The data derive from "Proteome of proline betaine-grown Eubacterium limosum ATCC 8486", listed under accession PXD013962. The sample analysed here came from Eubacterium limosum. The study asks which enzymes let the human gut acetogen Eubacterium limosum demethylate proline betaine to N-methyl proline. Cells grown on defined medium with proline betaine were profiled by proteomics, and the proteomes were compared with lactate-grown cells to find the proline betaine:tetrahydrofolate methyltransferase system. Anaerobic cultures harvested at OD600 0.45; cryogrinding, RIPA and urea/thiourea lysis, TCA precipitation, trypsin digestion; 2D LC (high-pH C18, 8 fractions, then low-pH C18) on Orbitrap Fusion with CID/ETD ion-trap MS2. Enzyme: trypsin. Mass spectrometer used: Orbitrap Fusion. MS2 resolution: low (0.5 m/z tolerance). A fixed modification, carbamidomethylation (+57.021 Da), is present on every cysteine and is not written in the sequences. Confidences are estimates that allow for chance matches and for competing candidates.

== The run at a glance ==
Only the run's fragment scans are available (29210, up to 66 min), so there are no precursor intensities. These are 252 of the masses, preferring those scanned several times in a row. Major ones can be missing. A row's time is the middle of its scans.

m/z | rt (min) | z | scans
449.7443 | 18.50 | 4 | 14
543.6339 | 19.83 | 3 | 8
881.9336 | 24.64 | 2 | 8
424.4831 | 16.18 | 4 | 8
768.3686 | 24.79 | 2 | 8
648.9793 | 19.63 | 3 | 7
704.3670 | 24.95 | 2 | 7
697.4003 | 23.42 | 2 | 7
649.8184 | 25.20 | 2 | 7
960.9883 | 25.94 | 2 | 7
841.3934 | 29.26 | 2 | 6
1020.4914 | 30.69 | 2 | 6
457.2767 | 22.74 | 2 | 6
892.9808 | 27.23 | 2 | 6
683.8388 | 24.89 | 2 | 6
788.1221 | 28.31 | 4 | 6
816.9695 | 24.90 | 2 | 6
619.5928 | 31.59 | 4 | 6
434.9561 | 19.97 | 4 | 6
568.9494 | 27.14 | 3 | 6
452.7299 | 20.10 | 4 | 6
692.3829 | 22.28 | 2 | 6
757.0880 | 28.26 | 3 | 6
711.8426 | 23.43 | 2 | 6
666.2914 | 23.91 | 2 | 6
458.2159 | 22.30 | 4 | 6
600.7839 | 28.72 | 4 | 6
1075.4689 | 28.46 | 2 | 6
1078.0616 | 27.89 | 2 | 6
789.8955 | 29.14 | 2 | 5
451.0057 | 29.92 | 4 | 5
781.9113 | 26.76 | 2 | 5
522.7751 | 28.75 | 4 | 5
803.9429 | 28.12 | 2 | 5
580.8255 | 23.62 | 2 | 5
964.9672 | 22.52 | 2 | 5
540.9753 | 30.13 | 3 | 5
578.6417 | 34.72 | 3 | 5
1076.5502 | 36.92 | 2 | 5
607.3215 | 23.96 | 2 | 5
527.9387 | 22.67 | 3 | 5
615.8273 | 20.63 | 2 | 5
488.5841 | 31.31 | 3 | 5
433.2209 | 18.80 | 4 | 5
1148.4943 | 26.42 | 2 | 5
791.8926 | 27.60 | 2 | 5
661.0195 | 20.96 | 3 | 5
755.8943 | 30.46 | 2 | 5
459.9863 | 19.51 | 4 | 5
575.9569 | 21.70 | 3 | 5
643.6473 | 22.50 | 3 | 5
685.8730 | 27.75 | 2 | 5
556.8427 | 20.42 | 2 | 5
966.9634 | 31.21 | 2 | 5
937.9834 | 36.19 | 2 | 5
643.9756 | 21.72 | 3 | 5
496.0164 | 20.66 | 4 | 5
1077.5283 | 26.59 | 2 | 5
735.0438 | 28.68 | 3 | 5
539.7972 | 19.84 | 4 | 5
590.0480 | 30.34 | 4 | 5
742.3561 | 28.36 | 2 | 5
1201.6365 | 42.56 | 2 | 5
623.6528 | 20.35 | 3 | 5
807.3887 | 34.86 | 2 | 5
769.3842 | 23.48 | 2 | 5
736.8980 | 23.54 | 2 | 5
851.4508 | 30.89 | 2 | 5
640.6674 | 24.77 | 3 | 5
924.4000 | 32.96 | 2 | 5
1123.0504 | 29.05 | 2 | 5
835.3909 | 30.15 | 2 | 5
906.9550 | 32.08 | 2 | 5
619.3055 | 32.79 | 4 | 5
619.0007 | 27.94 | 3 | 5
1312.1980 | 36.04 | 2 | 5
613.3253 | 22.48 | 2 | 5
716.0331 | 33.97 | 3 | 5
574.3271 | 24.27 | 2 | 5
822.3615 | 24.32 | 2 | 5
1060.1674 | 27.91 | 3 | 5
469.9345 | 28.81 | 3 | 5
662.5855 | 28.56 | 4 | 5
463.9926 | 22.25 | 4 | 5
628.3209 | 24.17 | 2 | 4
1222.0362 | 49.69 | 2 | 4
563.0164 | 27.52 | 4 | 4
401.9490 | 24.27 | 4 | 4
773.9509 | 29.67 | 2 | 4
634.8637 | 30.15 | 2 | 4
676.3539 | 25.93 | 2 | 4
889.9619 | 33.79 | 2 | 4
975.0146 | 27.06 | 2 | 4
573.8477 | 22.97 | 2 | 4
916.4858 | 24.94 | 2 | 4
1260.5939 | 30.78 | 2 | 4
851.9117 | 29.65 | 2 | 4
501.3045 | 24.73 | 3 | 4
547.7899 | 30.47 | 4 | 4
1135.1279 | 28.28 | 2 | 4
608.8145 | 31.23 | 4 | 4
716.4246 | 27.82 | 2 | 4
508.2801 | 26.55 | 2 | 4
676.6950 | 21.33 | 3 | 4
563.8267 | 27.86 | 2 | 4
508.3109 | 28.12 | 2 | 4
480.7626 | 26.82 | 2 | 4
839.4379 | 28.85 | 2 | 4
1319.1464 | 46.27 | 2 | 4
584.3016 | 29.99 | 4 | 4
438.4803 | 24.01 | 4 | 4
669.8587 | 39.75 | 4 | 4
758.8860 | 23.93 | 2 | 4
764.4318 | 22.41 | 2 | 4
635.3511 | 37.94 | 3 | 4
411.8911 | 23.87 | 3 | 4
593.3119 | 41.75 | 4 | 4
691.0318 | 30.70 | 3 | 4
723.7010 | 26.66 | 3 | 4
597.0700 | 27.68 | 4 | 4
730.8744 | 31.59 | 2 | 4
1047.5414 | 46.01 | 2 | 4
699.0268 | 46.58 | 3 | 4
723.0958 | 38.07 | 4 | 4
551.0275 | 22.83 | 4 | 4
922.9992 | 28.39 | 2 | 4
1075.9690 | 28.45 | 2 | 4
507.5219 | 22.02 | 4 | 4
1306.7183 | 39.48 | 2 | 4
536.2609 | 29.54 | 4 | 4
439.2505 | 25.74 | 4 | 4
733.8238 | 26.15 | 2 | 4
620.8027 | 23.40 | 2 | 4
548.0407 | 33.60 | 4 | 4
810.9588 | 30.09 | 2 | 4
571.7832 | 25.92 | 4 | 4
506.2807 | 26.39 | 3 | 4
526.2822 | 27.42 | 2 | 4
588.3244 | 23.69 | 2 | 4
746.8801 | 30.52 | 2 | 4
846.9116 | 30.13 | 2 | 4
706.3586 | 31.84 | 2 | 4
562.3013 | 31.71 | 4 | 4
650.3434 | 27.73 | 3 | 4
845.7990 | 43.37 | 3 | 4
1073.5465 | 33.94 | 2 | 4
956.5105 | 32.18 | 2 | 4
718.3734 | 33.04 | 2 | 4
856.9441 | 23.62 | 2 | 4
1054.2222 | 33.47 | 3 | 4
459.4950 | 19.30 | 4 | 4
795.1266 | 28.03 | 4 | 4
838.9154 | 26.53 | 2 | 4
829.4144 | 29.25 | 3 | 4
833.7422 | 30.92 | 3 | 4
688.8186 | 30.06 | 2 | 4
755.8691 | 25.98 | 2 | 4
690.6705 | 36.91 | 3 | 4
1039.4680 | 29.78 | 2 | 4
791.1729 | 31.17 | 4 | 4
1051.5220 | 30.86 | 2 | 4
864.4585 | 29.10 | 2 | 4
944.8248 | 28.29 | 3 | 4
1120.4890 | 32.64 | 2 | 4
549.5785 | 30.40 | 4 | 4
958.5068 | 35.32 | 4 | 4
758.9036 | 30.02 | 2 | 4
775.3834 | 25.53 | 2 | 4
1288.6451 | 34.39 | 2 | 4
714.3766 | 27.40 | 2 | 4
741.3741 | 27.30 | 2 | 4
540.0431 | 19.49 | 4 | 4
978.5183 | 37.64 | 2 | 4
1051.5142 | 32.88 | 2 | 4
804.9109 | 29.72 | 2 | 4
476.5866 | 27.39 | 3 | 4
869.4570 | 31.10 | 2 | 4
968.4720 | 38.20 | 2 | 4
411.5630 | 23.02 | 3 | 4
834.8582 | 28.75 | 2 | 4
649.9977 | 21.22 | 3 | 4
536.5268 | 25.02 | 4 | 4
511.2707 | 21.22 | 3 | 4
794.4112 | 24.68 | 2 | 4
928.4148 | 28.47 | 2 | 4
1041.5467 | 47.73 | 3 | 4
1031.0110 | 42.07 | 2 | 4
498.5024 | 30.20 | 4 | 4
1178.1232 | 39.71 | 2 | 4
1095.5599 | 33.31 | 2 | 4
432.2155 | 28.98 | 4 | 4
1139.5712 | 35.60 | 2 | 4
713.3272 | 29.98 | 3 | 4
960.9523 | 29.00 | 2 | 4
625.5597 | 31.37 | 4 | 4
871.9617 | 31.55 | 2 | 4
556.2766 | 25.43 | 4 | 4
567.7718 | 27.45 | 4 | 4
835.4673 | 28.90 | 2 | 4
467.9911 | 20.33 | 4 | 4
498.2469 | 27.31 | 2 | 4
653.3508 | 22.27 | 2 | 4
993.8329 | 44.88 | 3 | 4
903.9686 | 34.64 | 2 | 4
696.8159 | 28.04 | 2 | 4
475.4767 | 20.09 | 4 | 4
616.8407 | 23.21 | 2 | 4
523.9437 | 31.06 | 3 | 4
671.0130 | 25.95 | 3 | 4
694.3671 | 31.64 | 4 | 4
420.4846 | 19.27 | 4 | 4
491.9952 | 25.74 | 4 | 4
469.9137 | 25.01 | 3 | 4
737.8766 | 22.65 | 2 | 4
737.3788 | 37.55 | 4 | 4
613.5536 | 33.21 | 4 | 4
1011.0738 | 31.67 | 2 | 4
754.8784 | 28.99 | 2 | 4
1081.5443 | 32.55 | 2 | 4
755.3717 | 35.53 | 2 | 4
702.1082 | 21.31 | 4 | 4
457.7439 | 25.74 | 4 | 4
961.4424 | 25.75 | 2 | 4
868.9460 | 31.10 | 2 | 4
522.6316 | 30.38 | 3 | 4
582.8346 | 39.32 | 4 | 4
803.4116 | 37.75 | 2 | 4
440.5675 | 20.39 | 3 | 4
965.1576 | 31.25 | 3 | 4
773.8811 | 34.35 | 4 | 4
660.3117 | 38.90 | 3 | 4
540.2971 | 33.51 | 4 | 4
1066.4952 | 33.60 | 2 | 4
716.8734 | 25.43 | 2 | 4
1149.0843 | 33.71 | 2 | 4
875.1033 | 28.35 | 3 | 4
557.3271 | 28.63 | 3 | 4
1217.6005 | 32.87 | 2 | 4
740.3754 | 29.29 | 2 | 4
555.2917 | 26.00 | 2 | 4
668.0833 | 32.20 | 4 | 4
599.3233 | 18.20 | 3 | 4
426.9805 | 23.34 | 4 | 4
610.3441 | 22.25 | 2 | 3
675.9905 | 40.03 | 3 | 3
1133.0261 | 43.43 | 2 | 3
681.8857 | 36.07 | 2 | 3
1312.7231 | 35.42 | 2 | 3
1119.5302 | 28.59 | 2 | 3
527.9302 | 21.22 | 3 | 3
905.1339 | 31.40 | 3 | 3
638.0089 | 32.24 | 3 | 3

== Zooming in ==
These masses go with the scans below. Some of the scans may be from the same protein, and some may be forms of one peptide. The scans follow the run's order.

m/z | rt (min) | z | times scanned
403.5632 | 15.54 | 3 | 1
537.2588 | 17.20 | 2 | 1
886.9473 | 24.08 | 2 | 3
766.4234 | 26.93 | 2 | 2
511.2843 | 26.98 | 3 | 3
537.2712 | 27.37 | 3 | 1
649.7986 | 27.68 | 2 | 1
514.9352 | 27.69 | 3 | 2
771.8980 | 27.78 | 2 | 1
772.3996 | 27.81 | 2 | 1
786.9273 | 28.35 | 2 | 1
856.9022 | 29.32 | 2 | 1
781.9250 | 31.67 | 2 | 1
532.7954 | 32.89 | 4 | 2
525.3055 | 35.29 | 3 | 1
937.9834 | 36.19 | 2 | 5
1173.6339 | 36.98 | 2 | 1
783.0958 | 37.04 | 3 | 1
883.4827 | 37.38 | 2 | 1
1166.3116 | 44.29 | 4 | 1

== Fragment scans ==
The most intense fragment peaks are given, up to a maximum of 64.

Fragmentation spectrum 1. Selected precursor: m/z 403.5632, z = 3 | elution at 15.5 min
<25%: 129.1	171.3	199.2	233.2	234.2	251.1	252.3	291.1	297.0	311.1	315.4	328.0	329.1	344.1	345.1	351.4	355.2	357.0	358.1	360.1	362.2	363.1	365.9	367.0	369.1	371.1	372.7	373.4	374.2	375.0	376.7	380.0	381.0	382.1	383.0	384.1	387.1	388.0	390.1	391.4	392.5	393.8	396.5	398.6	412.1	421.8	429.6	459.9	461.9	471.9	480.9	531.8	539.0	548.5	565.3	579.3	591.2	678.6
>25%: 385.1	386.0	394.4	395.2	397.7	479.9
Fragment assignments: 291.1: y3, 479.9: y9²⁺, 365.9: y10³⁺, 251.1: b2, 397.7: parent-H2O³⁺
Sequence: LHTLRPAEGSK, 99%

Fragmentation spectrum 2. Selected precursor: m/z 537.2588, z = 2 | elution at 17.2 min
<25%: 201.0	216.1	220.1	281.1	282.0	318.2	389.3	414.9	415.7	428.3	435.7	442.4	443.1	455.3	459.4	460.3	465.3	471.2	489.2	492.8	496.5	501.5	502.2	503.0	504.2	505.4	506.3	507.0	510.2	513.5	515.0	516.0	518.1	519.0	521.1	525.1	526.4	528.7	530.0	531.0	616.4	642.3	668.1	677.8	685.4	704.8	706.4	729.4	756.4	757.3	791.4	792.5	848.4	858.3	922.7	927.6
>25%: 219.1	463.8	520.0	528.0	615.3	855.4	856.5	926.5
Fragment assignments: 219.1: y2, 318.2: y3, 389.3: y4, 615.3: y6, 729.4: y7, 216.1: b2, 459.4: b4, 685.4: b6, 756.4: b7, 855.4: b8, 428.3: b8²⁺, 926.5: b9, 463.8: b9²⁺, 442.4: b4-NH3, 528.0: parent-H2O²⁺, 460.3: b4 13C, 616.4: y6 13C, 757.3: b7 13C, 856.5: b8 13C, 927.6: b9 13C
Sequence: SKENPEAVAE, 99%

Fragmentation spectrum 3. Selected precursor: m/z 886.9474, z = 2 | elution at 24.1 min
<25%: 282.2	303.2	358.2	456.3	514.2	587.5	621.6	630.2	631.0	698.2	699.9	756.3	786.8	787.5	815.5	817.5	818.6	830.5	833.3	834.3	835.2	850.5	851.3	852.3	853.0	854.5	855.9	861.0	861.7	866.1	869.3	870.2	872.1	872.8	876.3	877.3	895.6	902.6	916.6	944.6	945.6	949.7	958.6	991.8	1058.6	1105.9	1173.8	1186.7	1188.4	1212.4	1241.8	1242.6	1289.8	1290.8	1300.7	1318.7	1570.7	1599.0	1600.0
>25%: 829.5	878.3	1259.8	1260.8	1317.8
Fragment assignments: 456.3: y4, 587.5: y5, 829.5: y8, 958.6: y9, 1105.9: y10, 1259.8: y12, 358.2: b5, 815.5: b9, 944.6: b10, 1058.6: b12, 1186.7: b13, 1317.8: b14, 1599.0: b17, 1241.8: y12-H2O, 1242.6: y12-NH3, 1300.7: b14-NH3, 787.5: a9, 916.6: a10, 1289.8: a14, 878.3: parent-H2O²⁺, 830.5: y8 13C, 945.6: b10 13C, 1260.8: y12 13C, 1318.7: b14 13C, 1600.0: b17 13C
Sequence: SGGGVRPGFEGGQMPLAR, 99%

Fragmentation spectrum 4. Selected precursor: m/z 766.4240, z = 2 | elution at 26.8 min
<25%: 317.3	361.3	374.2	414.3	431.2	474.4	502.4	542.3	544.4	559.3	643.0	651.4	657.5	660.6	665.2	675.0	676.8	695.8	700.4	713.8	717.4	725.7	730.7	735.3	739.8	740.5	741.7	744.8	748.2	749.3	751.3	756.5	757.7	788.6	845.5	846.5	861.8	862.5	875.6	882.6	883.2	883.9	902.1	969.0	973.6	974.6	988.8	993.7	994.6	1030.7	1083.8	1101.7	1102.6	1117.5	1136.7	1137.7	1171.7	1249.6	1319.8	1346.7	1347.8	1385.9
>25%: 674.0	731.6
Fragment assignments: 361.3: y2, 474.4: y3, 788.6: y6, 845.5: y7, 973.6: y8, 1136.7: y9, 1346.7: y11, 674.0: y11²⁺, 559.3: b5, 1171.7: b11, 657.5: y5-NH3, 542.3: b5-NH3, 757.7: parent-H2O²⁺, 846.5: y7 13C, 974.6: y8 13C, 1137.7: y9 13C, 1347.8: y11 13C
Sequence: GKPLYQGNSILWR, 99%

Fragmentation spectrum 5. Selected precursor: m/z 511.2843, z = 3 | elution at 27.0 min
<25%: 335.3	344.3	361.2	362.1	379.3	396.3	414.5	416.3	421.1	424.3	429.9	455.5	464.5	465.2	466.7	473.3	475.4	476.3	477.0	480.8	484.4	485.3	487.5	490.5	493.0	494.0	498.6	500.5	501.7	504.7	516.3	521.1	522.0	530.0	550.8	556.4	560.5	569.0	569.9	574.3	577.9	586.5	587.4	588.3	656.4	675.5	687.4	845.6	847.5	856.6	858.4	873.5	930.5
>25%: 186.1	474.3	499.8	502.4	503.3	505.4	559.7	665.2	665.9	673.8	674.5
Same neutral mass as scan 4, at another charge and at about the same time. The peaks in common include that scan's y2, y3, y7 and y11²⁺.
Fragment assignments: 361.2: y2, 474.3: y3, 587.4: y4, 674.5: y5, 845.6: y7, 487.5: y8²⁺, 569.0: y9²⁺, 673.8: y11²⁺, 186.1: b2, 396.3: b4, 687.4: b6, 344.3: b6²⁺, 858.4: b8, 429.9: b8²⁺, 473.3: b9²⁺, 530.0: b10²⁺, 586.5: b11²⁺, 656.4: y5-H2O, 379.3: b4-NH3, 335.3: b6-H2O²⁺, 505.4: parent-H2O³⁺, 362.1: y2 13C, 475.4: y3 13C, 675.5: y5 13C
Sequence: GKPLYQGNSILWR, 99%

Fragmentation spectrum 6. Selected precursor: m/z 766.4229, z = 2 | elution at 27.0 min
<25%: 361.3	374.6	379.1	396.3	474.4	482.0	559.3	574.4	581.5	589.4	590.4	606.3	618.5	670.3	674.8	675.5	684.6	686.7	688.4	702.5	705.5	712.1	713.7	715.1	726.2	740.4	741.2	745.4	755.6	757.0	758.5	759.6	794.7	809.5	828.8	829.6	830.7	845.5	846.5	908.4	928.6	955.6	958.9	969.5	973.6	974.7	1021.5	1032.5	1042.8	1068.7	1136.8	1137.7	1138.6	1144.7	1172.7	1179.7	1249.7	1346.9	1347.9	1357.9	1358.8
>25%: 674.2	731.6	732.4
Same neutral mass as scan 5, at another charge and at about the same time. Recurring here: scan 5's y2, y3, y5, y7 and y11²⁺.
Fragment assignments: 361.3: y2, 474.4: y3, 674.8: y5, 845.5: y7, 973.6: y8, 1136.8: y9, 1346.9: y11, 674.2: y11²⁺, 559.3: b5, 1357.9: b12, 670.3: b6-NH3, 928.6: b9-NH3, 1137.7: y9 13C, 1347.9: y11 13C, 1358.8: b12 13C
Sequence: GKPLYQGNSILWR, 99%

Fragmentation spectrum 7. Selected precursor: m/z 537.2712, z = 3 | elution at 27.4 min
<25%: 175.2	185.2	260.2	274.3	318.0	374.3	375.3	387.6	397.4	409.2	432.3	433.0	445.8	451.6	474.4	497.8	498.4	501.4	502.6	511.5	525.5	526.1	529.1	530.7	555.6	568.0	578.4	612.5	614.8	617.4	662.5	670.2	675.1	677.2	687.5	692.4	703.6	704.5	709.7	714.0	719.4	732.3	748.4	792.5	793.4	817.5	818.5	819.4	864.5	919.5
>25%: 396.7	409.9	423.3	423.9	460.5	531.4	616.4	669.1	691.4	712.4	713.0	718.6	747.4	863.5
Fragment assignments: 175.2: y1, 274.3: y2, 501.4: y4, 616.4: y5, 747.4: y6, 374.3: y6²⁺, 818.5: y7, 409.9: y7²⁺, 919.5: y8, 460.5: y8²⁺, 578.4: b4, 691.4: b5, 792.5: b6, 396.7: b6²⁺, 863.5: b7, 432.3: b7²⁺, 497.8: b8²⁺, 555.6: b9²⁺, 612.5: b10²⁺, 669.1: b11²⁺, 718.6: b12²⁺, 423.3: b7-H2O²⁺, 531.4: parent-H2O³⁺, 502.6: y4 13C, 617.4: y5 13C, 692.4: b5 13C, 748.4: y6 13C, 793.4: b6 13C, 819.4: y7 13C, 864.5: b7 13C
Sequence: REEYITAMDNIVR, 99%

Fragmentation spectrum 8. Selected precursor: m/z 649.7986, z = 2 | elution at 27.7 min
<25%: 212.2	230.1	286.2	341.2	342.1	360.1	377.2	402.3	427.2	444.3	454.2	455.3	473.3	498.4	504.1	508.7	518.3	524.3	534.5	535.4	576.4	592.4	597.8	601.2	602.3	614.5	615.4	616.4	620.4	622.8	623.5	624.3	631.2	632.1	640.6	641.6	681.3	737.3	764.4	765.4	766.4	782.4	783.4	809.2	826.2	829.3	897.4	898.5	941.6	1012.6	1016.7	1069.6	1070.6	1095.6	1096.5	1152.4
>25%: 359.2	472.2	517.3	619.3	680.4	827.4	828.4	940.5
Fragment assignments: 402.3: y4, 517.3: y5, 680.4: y6, 827.4: y7, 940.5: y8, 1069.6: y9, 535.4: y9²⁺, 592.4: y10²⁺, 230.1: b2, 359.2: b3, 472.2: b4, 619.3: b5, 782.4: b6, 897.4: b7, 1095.6: b9, 1152.4: b10, 212.2: b2-H2O, 341.2: b3-H2O, 342.1: b3-NH3, 454.2: b4-H2O, 455.3: b4-NH3, 601.2: b5-H2O, 602.3: b5-NH3, 764.4: b6-H2O, 765.4: b6-NH3, 444.3: a4, 640.6: parent-H2O²⁺, 360.1: b3 13C, 473.3: b4 13C, 518.3: y5 13C, 620.4: b5 13C, 681.3: y6 13C, 766.4: b6-NH3 13C, 783.4: b6 13C, 828.4: y7 13C, 898.5: b7 13C, 941.6: y8 13C, 1070.6: y9 13C
Sequence: DNEIFYDPTGK, 99%

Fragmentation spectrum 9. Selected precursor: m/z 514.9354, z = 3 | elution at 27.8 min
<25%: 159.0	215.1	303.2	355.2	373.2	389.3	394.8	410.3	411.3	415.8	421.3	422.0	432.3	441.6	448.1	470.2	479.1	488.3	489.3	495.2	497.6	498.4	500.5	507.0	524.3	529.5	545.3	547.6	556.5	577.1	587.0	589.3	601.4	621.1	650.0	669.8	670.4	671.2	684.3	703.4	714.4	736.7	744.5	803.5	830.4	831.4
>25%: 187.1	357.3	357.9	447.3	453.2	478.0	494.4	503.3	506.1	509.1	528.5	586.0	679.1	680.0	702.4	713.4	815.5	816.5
Fragment assignments: 303.2: y3, 432.3: y4, 545.3: y5, 713.4: y7, 357.3: y7²⁺, 421.3: y8²⁺, 478.0: y9²⁺, 528.5: y10²⁺, 586.0: y11²⁺, 679.1: y12²⁺, 453.2: y12³⁺, 736.7: y13²⁺, 187.1: b2, 373.2: b3, 488.3: b4, 589.3: b5, 702.4: b6, 830.4: b7, 415.8: b7²⁺, 556.5: b10²⁺, 621.1: b11²⁺, 215.1: y2-NH3, 355.2: b3-H2O, 470.2: b4-H2O, 684.3: b6-H2O, 509.1: parent-H2O³⁺, 489.3: b4 13C, 703.4: b6 13C, 714.4: y7 13C, 831.4: b7 13C
Sequence: ADWDTLKPALEAGR, 99%

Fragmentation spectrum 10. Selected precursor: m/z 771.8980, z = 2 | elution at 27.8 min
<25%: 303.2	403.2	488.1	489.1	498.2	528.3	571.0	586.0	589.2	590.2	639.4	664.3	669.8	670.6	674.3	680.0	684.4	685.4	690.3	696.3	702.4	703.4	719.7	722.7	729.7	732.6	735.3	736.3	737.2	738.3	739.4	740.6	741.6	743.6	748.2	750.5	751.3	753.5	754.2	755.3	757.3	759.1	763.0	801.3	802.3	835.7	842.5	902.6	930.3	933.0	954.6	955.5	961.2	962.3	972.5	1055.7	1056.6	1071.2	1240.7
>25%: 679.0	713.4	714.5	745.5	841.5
Same neutral mass as scan 9, at another charge and at about the same time. The peaks in common include that scan's b4, b5, b6, y3, y7, y11²⁺, y12²⁺ and y13²⁺.
Fragment assignments: 303.2: y3, 713.4: y7, 841.5: y8, 954.6: y9, 1055.7: y10, 586.0: y11²⁺, 679.0: y12²⁺, 736.3: y13²⁺, 488.1: b4, 589.2: b5, 702.4: b6, 1240.7: b11, 696.3: y7-NH3, 684.4: b6-H2O, 674.3: a6, 763.0: parent-H2O²⁺, 590.2: b5 13C, 685.4: b6-H2O 13C, 703.4: b6 13C, 714.5: y7 13C, 842.5: y8 13C, 955.5: y9 13C, 1056.6: y10 13C
Sequence: ADWDTLKPALEAGR, 99%

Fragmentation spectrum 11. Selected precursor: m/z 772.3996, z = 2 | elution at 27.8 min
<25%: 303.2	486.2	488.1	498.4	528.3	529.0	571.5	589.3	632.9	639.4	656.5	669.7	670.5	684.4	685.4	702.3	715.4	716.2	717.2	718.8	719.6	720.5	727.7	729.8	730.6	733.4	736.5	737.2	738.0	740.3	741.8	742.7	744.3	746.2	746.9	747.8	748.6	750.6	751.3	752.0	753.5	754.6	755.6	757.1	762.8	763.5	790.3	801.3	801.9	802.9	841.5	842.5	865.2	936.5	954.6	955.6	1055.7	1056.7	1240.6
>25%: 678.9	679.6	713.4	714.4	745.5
Fragment assignments: 303.2: y3, 713.4: y7, 841.5: y8, 954.6: y9, 1055.7: y10, 678.9: y12²⁺, 736.5: y13²⁺, 488.1: b4, 589.3: b5, 702.3: b6, 1240.6: b11, 684.4: b6-H2O, 685.4: b6-H2O 13C, 714.4: y7 13C, 842.5: y8 13C, 955.6: y9 13C, 1056.7: y10 13C
Sequence: ADWDTLKPALEAGR via the M+1 peak, 99%

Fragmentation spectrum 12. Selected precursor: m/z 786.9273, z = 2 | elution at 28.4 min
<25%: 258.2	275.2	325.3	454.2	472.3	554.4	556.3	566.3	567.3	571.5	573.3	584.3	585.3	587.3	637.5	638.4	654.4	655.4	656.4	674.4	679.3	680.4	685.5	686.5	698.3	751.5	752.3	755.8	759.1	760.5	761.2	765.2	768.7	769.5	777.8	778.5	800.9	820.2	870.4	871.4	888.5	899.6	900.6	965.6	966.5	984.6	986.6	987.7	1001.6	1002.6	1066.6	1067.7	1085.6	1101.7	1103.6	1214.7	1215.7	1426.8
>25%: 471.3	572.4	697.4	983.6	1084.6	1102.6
Fragment assignments: 275.2: y2, 471.3: y4, 572.4: y5, 685.5: y6, 899.6: y8, 986.6: y9, 1101.7: y10, 1214.7: y11, 472.3: b5, 587.3: b6, 674.4: b7, 888.5: b9, 1001.6: b10, 1102.6: b11, 258.2: y2-NH3, 554.4: y5-H2O, 870.4: b9-H2O, 983.6: b10-H2O, 1084.6: b11-H2O, 769.5: b8-H2O or y7-NH3, 777.8: parent-H2O²⁺, 573.3: y5 13C, 686.5: y6 13C, 871.4: b9-H2O 13C, 900.6: y8 13C, 984.6: b10-H2O 13C, 987.7: y9 13C, 1002.6: b10 13C, 1085.6: b11-H2O 13C, 1103.6: b11 13C, 1215.7: y11 13C
Sequence: ESAALDSLTITPVQK, 99%

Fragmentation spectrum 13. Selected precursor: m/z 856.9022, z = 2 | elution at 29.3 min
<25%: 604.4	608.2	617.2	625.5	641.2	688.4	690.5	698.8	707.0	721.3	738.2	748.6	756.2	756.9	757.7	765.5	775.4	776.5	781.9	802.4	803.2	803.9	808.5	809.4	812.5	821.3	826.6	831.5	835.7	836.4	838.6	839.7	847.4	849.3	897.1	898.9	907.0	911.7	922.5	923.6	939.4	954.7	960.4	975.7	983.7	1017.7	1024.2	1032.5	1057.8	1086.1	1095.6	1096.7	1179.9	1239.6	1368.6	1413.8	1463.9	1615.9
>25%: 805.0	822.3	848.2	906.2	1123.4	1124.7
Fragment assignments: 688.4: y6, 775.4: y7, 922.5: y8, 1124.7: y10, 1239.6: y11, 1413.8: y13, 756.9: y14²⁺, 1368.6: b13, 848.2: parent-H2O²⁺, 776.5: y7 13C
Sequence: SIVSSDSDFSDEVIGR, 99%

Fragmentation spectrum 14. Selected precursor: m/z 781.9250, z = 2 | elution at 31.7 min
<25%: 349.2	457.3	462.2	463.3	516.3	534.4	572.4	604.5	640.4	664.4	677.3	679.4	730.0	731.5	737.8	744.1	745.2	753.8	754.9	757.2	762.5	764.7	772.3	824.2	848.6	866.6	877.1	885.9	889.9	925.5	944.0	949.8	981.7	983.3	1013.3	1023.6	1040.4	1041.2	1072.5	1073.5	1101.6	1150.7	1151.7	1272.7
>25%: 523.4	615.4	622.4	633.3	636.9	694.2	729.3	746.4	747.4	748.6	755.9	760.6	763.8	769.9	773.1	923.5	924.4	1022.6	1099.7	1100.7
Fragment assignments: 664.4: y6, 866.6: y8, 923.5: y9, 462.2: y9²⁺, 1022.6: y10, 1150.7: y11, 640.4: b6, 523.4: b5-H2O, 622.4: b6-H2O, 679.4: b7-H2O, 773.1: parent-H2O²⁺, 924.4: y9 13C, 1023.6: y10 13C, 1151.7: y11 13C
Sequence: ELGLQVGSDAYAVIK, 90%

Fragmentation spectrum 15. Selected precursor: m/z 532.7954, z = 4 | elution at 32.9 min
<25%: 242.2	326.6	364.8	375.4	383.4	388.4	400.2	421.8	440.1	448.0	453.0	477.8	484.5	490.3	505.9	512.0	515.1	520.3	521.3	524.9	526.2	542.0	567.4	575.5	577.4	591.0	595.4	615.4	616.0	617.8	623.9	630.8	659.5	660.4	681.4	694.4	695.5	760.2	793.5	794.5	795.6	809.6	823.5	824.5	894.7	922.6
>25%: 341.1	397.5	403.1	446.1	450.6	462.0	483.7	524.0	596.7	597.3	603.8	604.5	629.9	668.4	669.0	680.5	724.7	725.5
Fragment assignments: 400.2: y4, 364.8: y7²⁺, 421.8: y8²⁺, 450.6: y9²⁺, 524.0: y10²⁺, 603.8: y11²⁺, 403.1: y11³⁺, 668.4: y12²⁺, 446.1: y12³⁺, 724.7: y13²⁺, 483.7: y13³⁺, 596.7: y16³⁺, 629.9: y17³⁺, 242.2: b2, 567.4: b5, 680.5: b6, 793.5: b7, 397.5: b7²⁺, 922.6: b8, 462.0: b8²⁺, 542.0: b9²⁺, 615.4: b10²⁺, 659.5: y12-H2O²⁺, 341.1: b3 or b6²⁺, 681.4: b6 13C, 794.5: b7 13C
Sequence: LKVPEILECFGNSLKPGAR, 99%

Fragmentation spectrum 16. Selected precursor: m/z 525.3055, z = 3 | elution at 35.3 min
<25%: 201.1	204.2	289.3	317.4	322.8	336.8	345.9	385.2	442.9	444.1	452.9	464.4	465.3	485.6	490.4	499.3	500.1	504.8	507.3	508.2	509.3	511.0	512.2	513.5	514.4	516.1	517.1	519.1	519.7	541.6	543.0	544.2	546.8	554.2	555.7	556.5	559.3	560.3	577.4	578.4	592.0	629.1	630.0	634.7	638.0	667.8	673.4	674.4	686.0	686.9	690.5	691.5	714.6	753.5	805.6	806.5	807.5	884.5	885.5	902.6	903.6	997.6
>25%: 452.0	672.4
Fragment assignments: 204.2: y2, 317.4: y3, 464.4: y4, 577.4: y5, 690.5: y6, 805.6: y7, 902.6: y8, 452.0: y8²⁺, 559.3: b5, 672.4: b6, 884.5: b8, 997.6: b9, 555.7: b10²⁺, 629.1: b11²⁺, 686.0: b12²⁺, 499.3: b9²⁺ or y9-H2O²⁺, 465.3: y4 13C, 578.4: y5 13C, 673.4: b6 13C, 806.5: y7 13C, 903.6: y8 13C
Sequence: KLAMDIPDIIFIGK, 99%

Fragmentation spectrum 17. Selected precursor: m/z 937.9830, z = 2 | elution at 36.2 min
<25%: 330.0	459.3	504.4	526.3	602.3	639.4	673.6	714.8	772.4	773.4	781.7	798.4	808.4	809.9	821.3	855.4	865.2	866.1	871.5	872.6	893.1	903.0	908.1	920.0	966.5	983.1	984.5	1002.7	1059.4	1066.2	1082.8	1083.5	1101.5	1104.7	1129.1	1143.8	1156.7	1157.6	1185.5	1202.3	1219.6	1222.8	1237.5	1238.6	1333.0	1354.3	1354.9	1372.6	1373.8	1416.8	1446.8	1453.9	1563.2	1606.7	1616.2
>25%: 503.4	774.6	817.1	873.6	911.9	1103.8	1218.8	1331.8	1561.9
Fragment assignments: none made
Sequence: no reliable match

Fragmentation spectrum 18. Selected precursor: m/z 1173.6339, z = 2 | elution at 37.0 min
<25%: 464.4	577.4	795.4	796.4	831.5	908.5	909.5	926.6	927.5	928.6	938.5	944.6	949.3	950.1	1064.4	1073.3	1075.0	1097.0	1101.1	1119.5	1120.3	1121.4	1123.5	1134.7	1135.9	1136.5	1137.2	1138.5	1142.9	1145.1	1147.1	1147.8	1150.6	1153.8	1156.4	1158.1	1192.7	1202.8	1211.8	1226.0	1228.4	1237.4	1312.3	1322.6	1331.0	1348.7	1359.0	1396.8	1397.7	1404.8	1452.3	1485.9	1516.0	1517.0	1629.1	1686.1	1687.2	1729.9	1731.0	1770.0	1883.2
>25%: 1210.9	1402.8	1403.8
Fragment assignments: 464.4: y4, 577.4: y5, 1192.7: y11, 1402.8: y13, 1516.0: y14, 1629.1: y15, 1686.1: y16, 1073.3: y21²⁺, 944.6: b10, 1883.2: b19, 926.6: b10-H2O, 927.5: b10-NH3, 928.6: b10-NH3 13C, 1403.8: y13 13C, 1517.0: y14 13C, 1687.2: y16 13C
Sequence: NSGLSTTGLIPLQTDTAVIFAAR, 90%

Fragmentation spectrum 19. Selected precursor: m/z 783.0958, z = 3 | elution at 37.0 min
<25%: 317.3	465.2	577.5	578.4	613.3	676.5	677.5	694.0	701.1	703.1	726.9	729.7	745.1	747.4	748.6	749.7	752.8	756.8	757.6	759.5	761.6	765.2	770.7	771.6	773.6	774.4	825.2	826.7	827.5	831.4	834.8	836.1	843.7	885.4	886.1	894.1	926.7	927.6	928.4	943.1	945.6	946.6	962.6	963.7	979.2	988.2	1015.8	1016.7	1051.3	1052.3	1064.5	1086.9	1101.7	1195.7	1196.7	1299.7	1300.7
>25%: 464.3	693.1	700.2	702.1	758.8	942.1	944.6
Fragment assignments: 317.3: y3, 464.3: y4, 577.5: y5, 676.5: y6, 747.4: y7, 1064.5: y10, 702.1: y13²⁺, 758.8: y14²⁺, 843.7: y16²⁺, 894.1: y17²⁺, 988.2: y19²⁺, 831.4: b9, 836.1: b17²⁺, 942.1: b19²⁺, 1015.8: b20²⁺, 1051.3: b21²⁺, 1086.9: b22²⁺, 979.2: y19-H2O²⁺, 927.6: b10-NH3, 944.6: b10 or y18²⁺, 465.2: y4 13C, 578.4: y5 13C, 677.5: y6 13C, 928.4: b10-NH3 13C
Sequence: NSGLSTTGLIPLQTDTAVIFAAR via the M+1 peak, 99%

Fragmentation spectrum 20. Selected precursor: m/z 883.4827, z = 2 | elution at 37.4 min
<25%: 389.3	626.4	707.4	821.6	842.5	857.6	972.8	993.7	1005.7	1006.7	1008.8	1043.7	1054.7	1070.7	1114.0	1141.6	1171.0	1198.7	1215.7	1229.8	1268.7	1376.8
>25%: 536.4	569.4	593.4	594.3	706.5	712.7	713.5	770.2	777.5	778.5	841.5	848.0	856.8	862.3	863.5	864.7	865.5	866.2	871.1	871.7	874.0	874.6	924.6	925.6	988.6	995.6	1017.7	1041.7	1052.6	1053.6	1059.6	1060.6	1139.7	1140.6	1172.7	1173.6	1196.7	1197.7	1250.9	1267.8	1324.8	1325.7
Fragment assignments: 389.3: y3, 536.4: y4, 593.4: y5, 706.5: y6, 777.5: y7, 924.6: y8, 995.6: y9, 1052.6: y10, 1139.7: y11, 1196.7: y12, 1267.8: y13, 1324.8: y14, 712.7: y15²⁺, 770.2: y16²⁺, 569.4: b6, 626.4: b7, 841.5: b10, 988.6: b11, 1059.6: b12, 1172.7: b13, 1229.8: b14, 1376.8: b15, 874.0: parent-H2O²⁺, 594.3: y5 13C, 707.4: y6 13C, 778.5: y7 13C, 842.5: b10 13C, 925.6: y8 13C, 1053.6: y10 13C, 1173.6: b13 13C, 1197.7: y12 13C, 1268.7: y13 13C, 1325.7: y14 13C
Sequence: ILDVGAGSGAFALGFLEK via the M+1 peak, 99%

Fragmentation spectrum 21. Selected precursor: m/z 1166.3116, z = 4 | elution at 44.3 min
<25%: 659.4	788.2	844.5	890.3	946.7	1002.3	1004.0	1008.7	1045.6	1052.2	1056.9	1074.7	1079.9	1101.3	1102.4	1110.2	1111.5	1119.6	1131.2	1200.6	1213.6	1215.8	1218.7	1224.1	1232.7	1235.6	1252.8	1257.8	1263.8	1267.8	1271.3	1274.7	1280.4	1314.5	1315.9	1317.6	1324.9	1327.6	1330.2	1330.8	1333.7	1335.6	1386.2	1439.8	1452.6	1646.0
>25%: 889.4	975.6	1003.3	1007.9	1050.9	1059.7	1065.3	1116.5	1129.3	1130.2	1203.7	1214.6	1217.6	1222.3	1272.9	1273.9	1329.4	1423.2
Fragment assignments: none made
Sequence: no confident match

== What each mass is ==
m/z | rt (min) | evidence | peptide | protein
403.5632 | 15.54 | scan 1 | LHTLRPAEGSK | rplO
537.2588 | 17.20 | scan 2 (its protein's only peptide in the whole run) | SKENPEAVAE | Uracil permease (A0AAC9W0N5) (rests on one peptide)
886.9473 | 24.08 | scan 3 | SGGGVRPGFEGGQMPLAR | rplO
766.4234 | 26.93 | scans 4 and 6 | GKPLYQGNSILWR | Methyltransferase (A0AAC9QSS3)
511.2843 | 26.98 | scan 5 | GKPLYQGNSILWR | Methyltransferase (A0AAC9QSS3)
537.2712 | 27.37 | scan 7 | REEYITAMDNIVR | Methyltransferase (A0AAC9QSS3)
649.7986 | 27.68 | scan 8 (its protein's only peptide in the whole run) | DNEIFYDPTGK | Nucleic acid-binding protein (A0A0U3G7Z9) (rests on one peptide)
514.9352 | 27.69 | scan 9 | ADWDTLKPALEAGR | Methyltransferase (A0AAC9QSS3)
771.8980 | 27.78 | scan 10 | ADWDTLKPALEAGR | Methyltransferase (A0AAC9QSS3)
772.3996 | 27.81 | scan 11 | ADWDTLKPALEAGR via the M+1 peak | Methyltransferase (A0AAC9QSS3)
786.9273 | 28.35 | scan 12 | ESAALDSLTITPVQK | Methyltransferase (A0AAC9QSS3)
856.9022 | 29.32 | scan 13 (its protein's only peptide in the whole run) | SIVSSDSDFSDEVIGR | HTH-type transcriptional regulatory protein TyrR (A0AAC9QUZ9) (rests on one peptide)
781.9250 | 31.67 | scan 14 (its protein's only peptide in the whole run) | ELGLQVGSDAYAVIK | Molybdenum-pterin-binding protein (A0A0U3FVB3) (rests on one peptide)
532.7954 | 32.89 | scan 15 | LKVPEILECFGNSLKPGAR | Methyltransferase (A0AAC9QSS3)
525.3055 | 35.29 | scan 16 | KLAMDIPDIIFIGK | RNA-binding protein (A0AAC9W3P0)
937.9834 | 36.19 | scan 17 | unlabelled | -
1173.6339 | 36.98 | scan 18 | NSGLSTTGLIPLQTDTAVIFAAR | Methyltransferase (A0AAC9QSS3)
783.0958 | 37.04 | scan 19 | NSGLSTTGLIPLQTDTAVIFAAR via the M+1 peak | Methyltransferase (A0AAC9QSS3)
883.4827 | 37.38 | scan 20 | ILDVGAGSGAFALGFLEK via the M+1 peak | Methyltransferase (A0AAC9QSS3)
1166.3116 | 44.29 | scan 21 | unlabelled | -

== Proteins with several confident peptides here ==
- Scans 1 and 3: 2 peptides of Large ribosomal subunit protein uL15 (rplO, A0A0U3FTW8). These scans cover residues 3-13 and 42-59 of its 147 residues.
- Scans 4, 5, 6, 7, 9, 10, 11, 12, 15, 18, 19 and 20: 7 peptides of Methyltransferase (B2M23_05575, A0AAC9QSS3). These scans cover residues 95-107, 112-125, 143-192 and 319-356 of its 518 residues.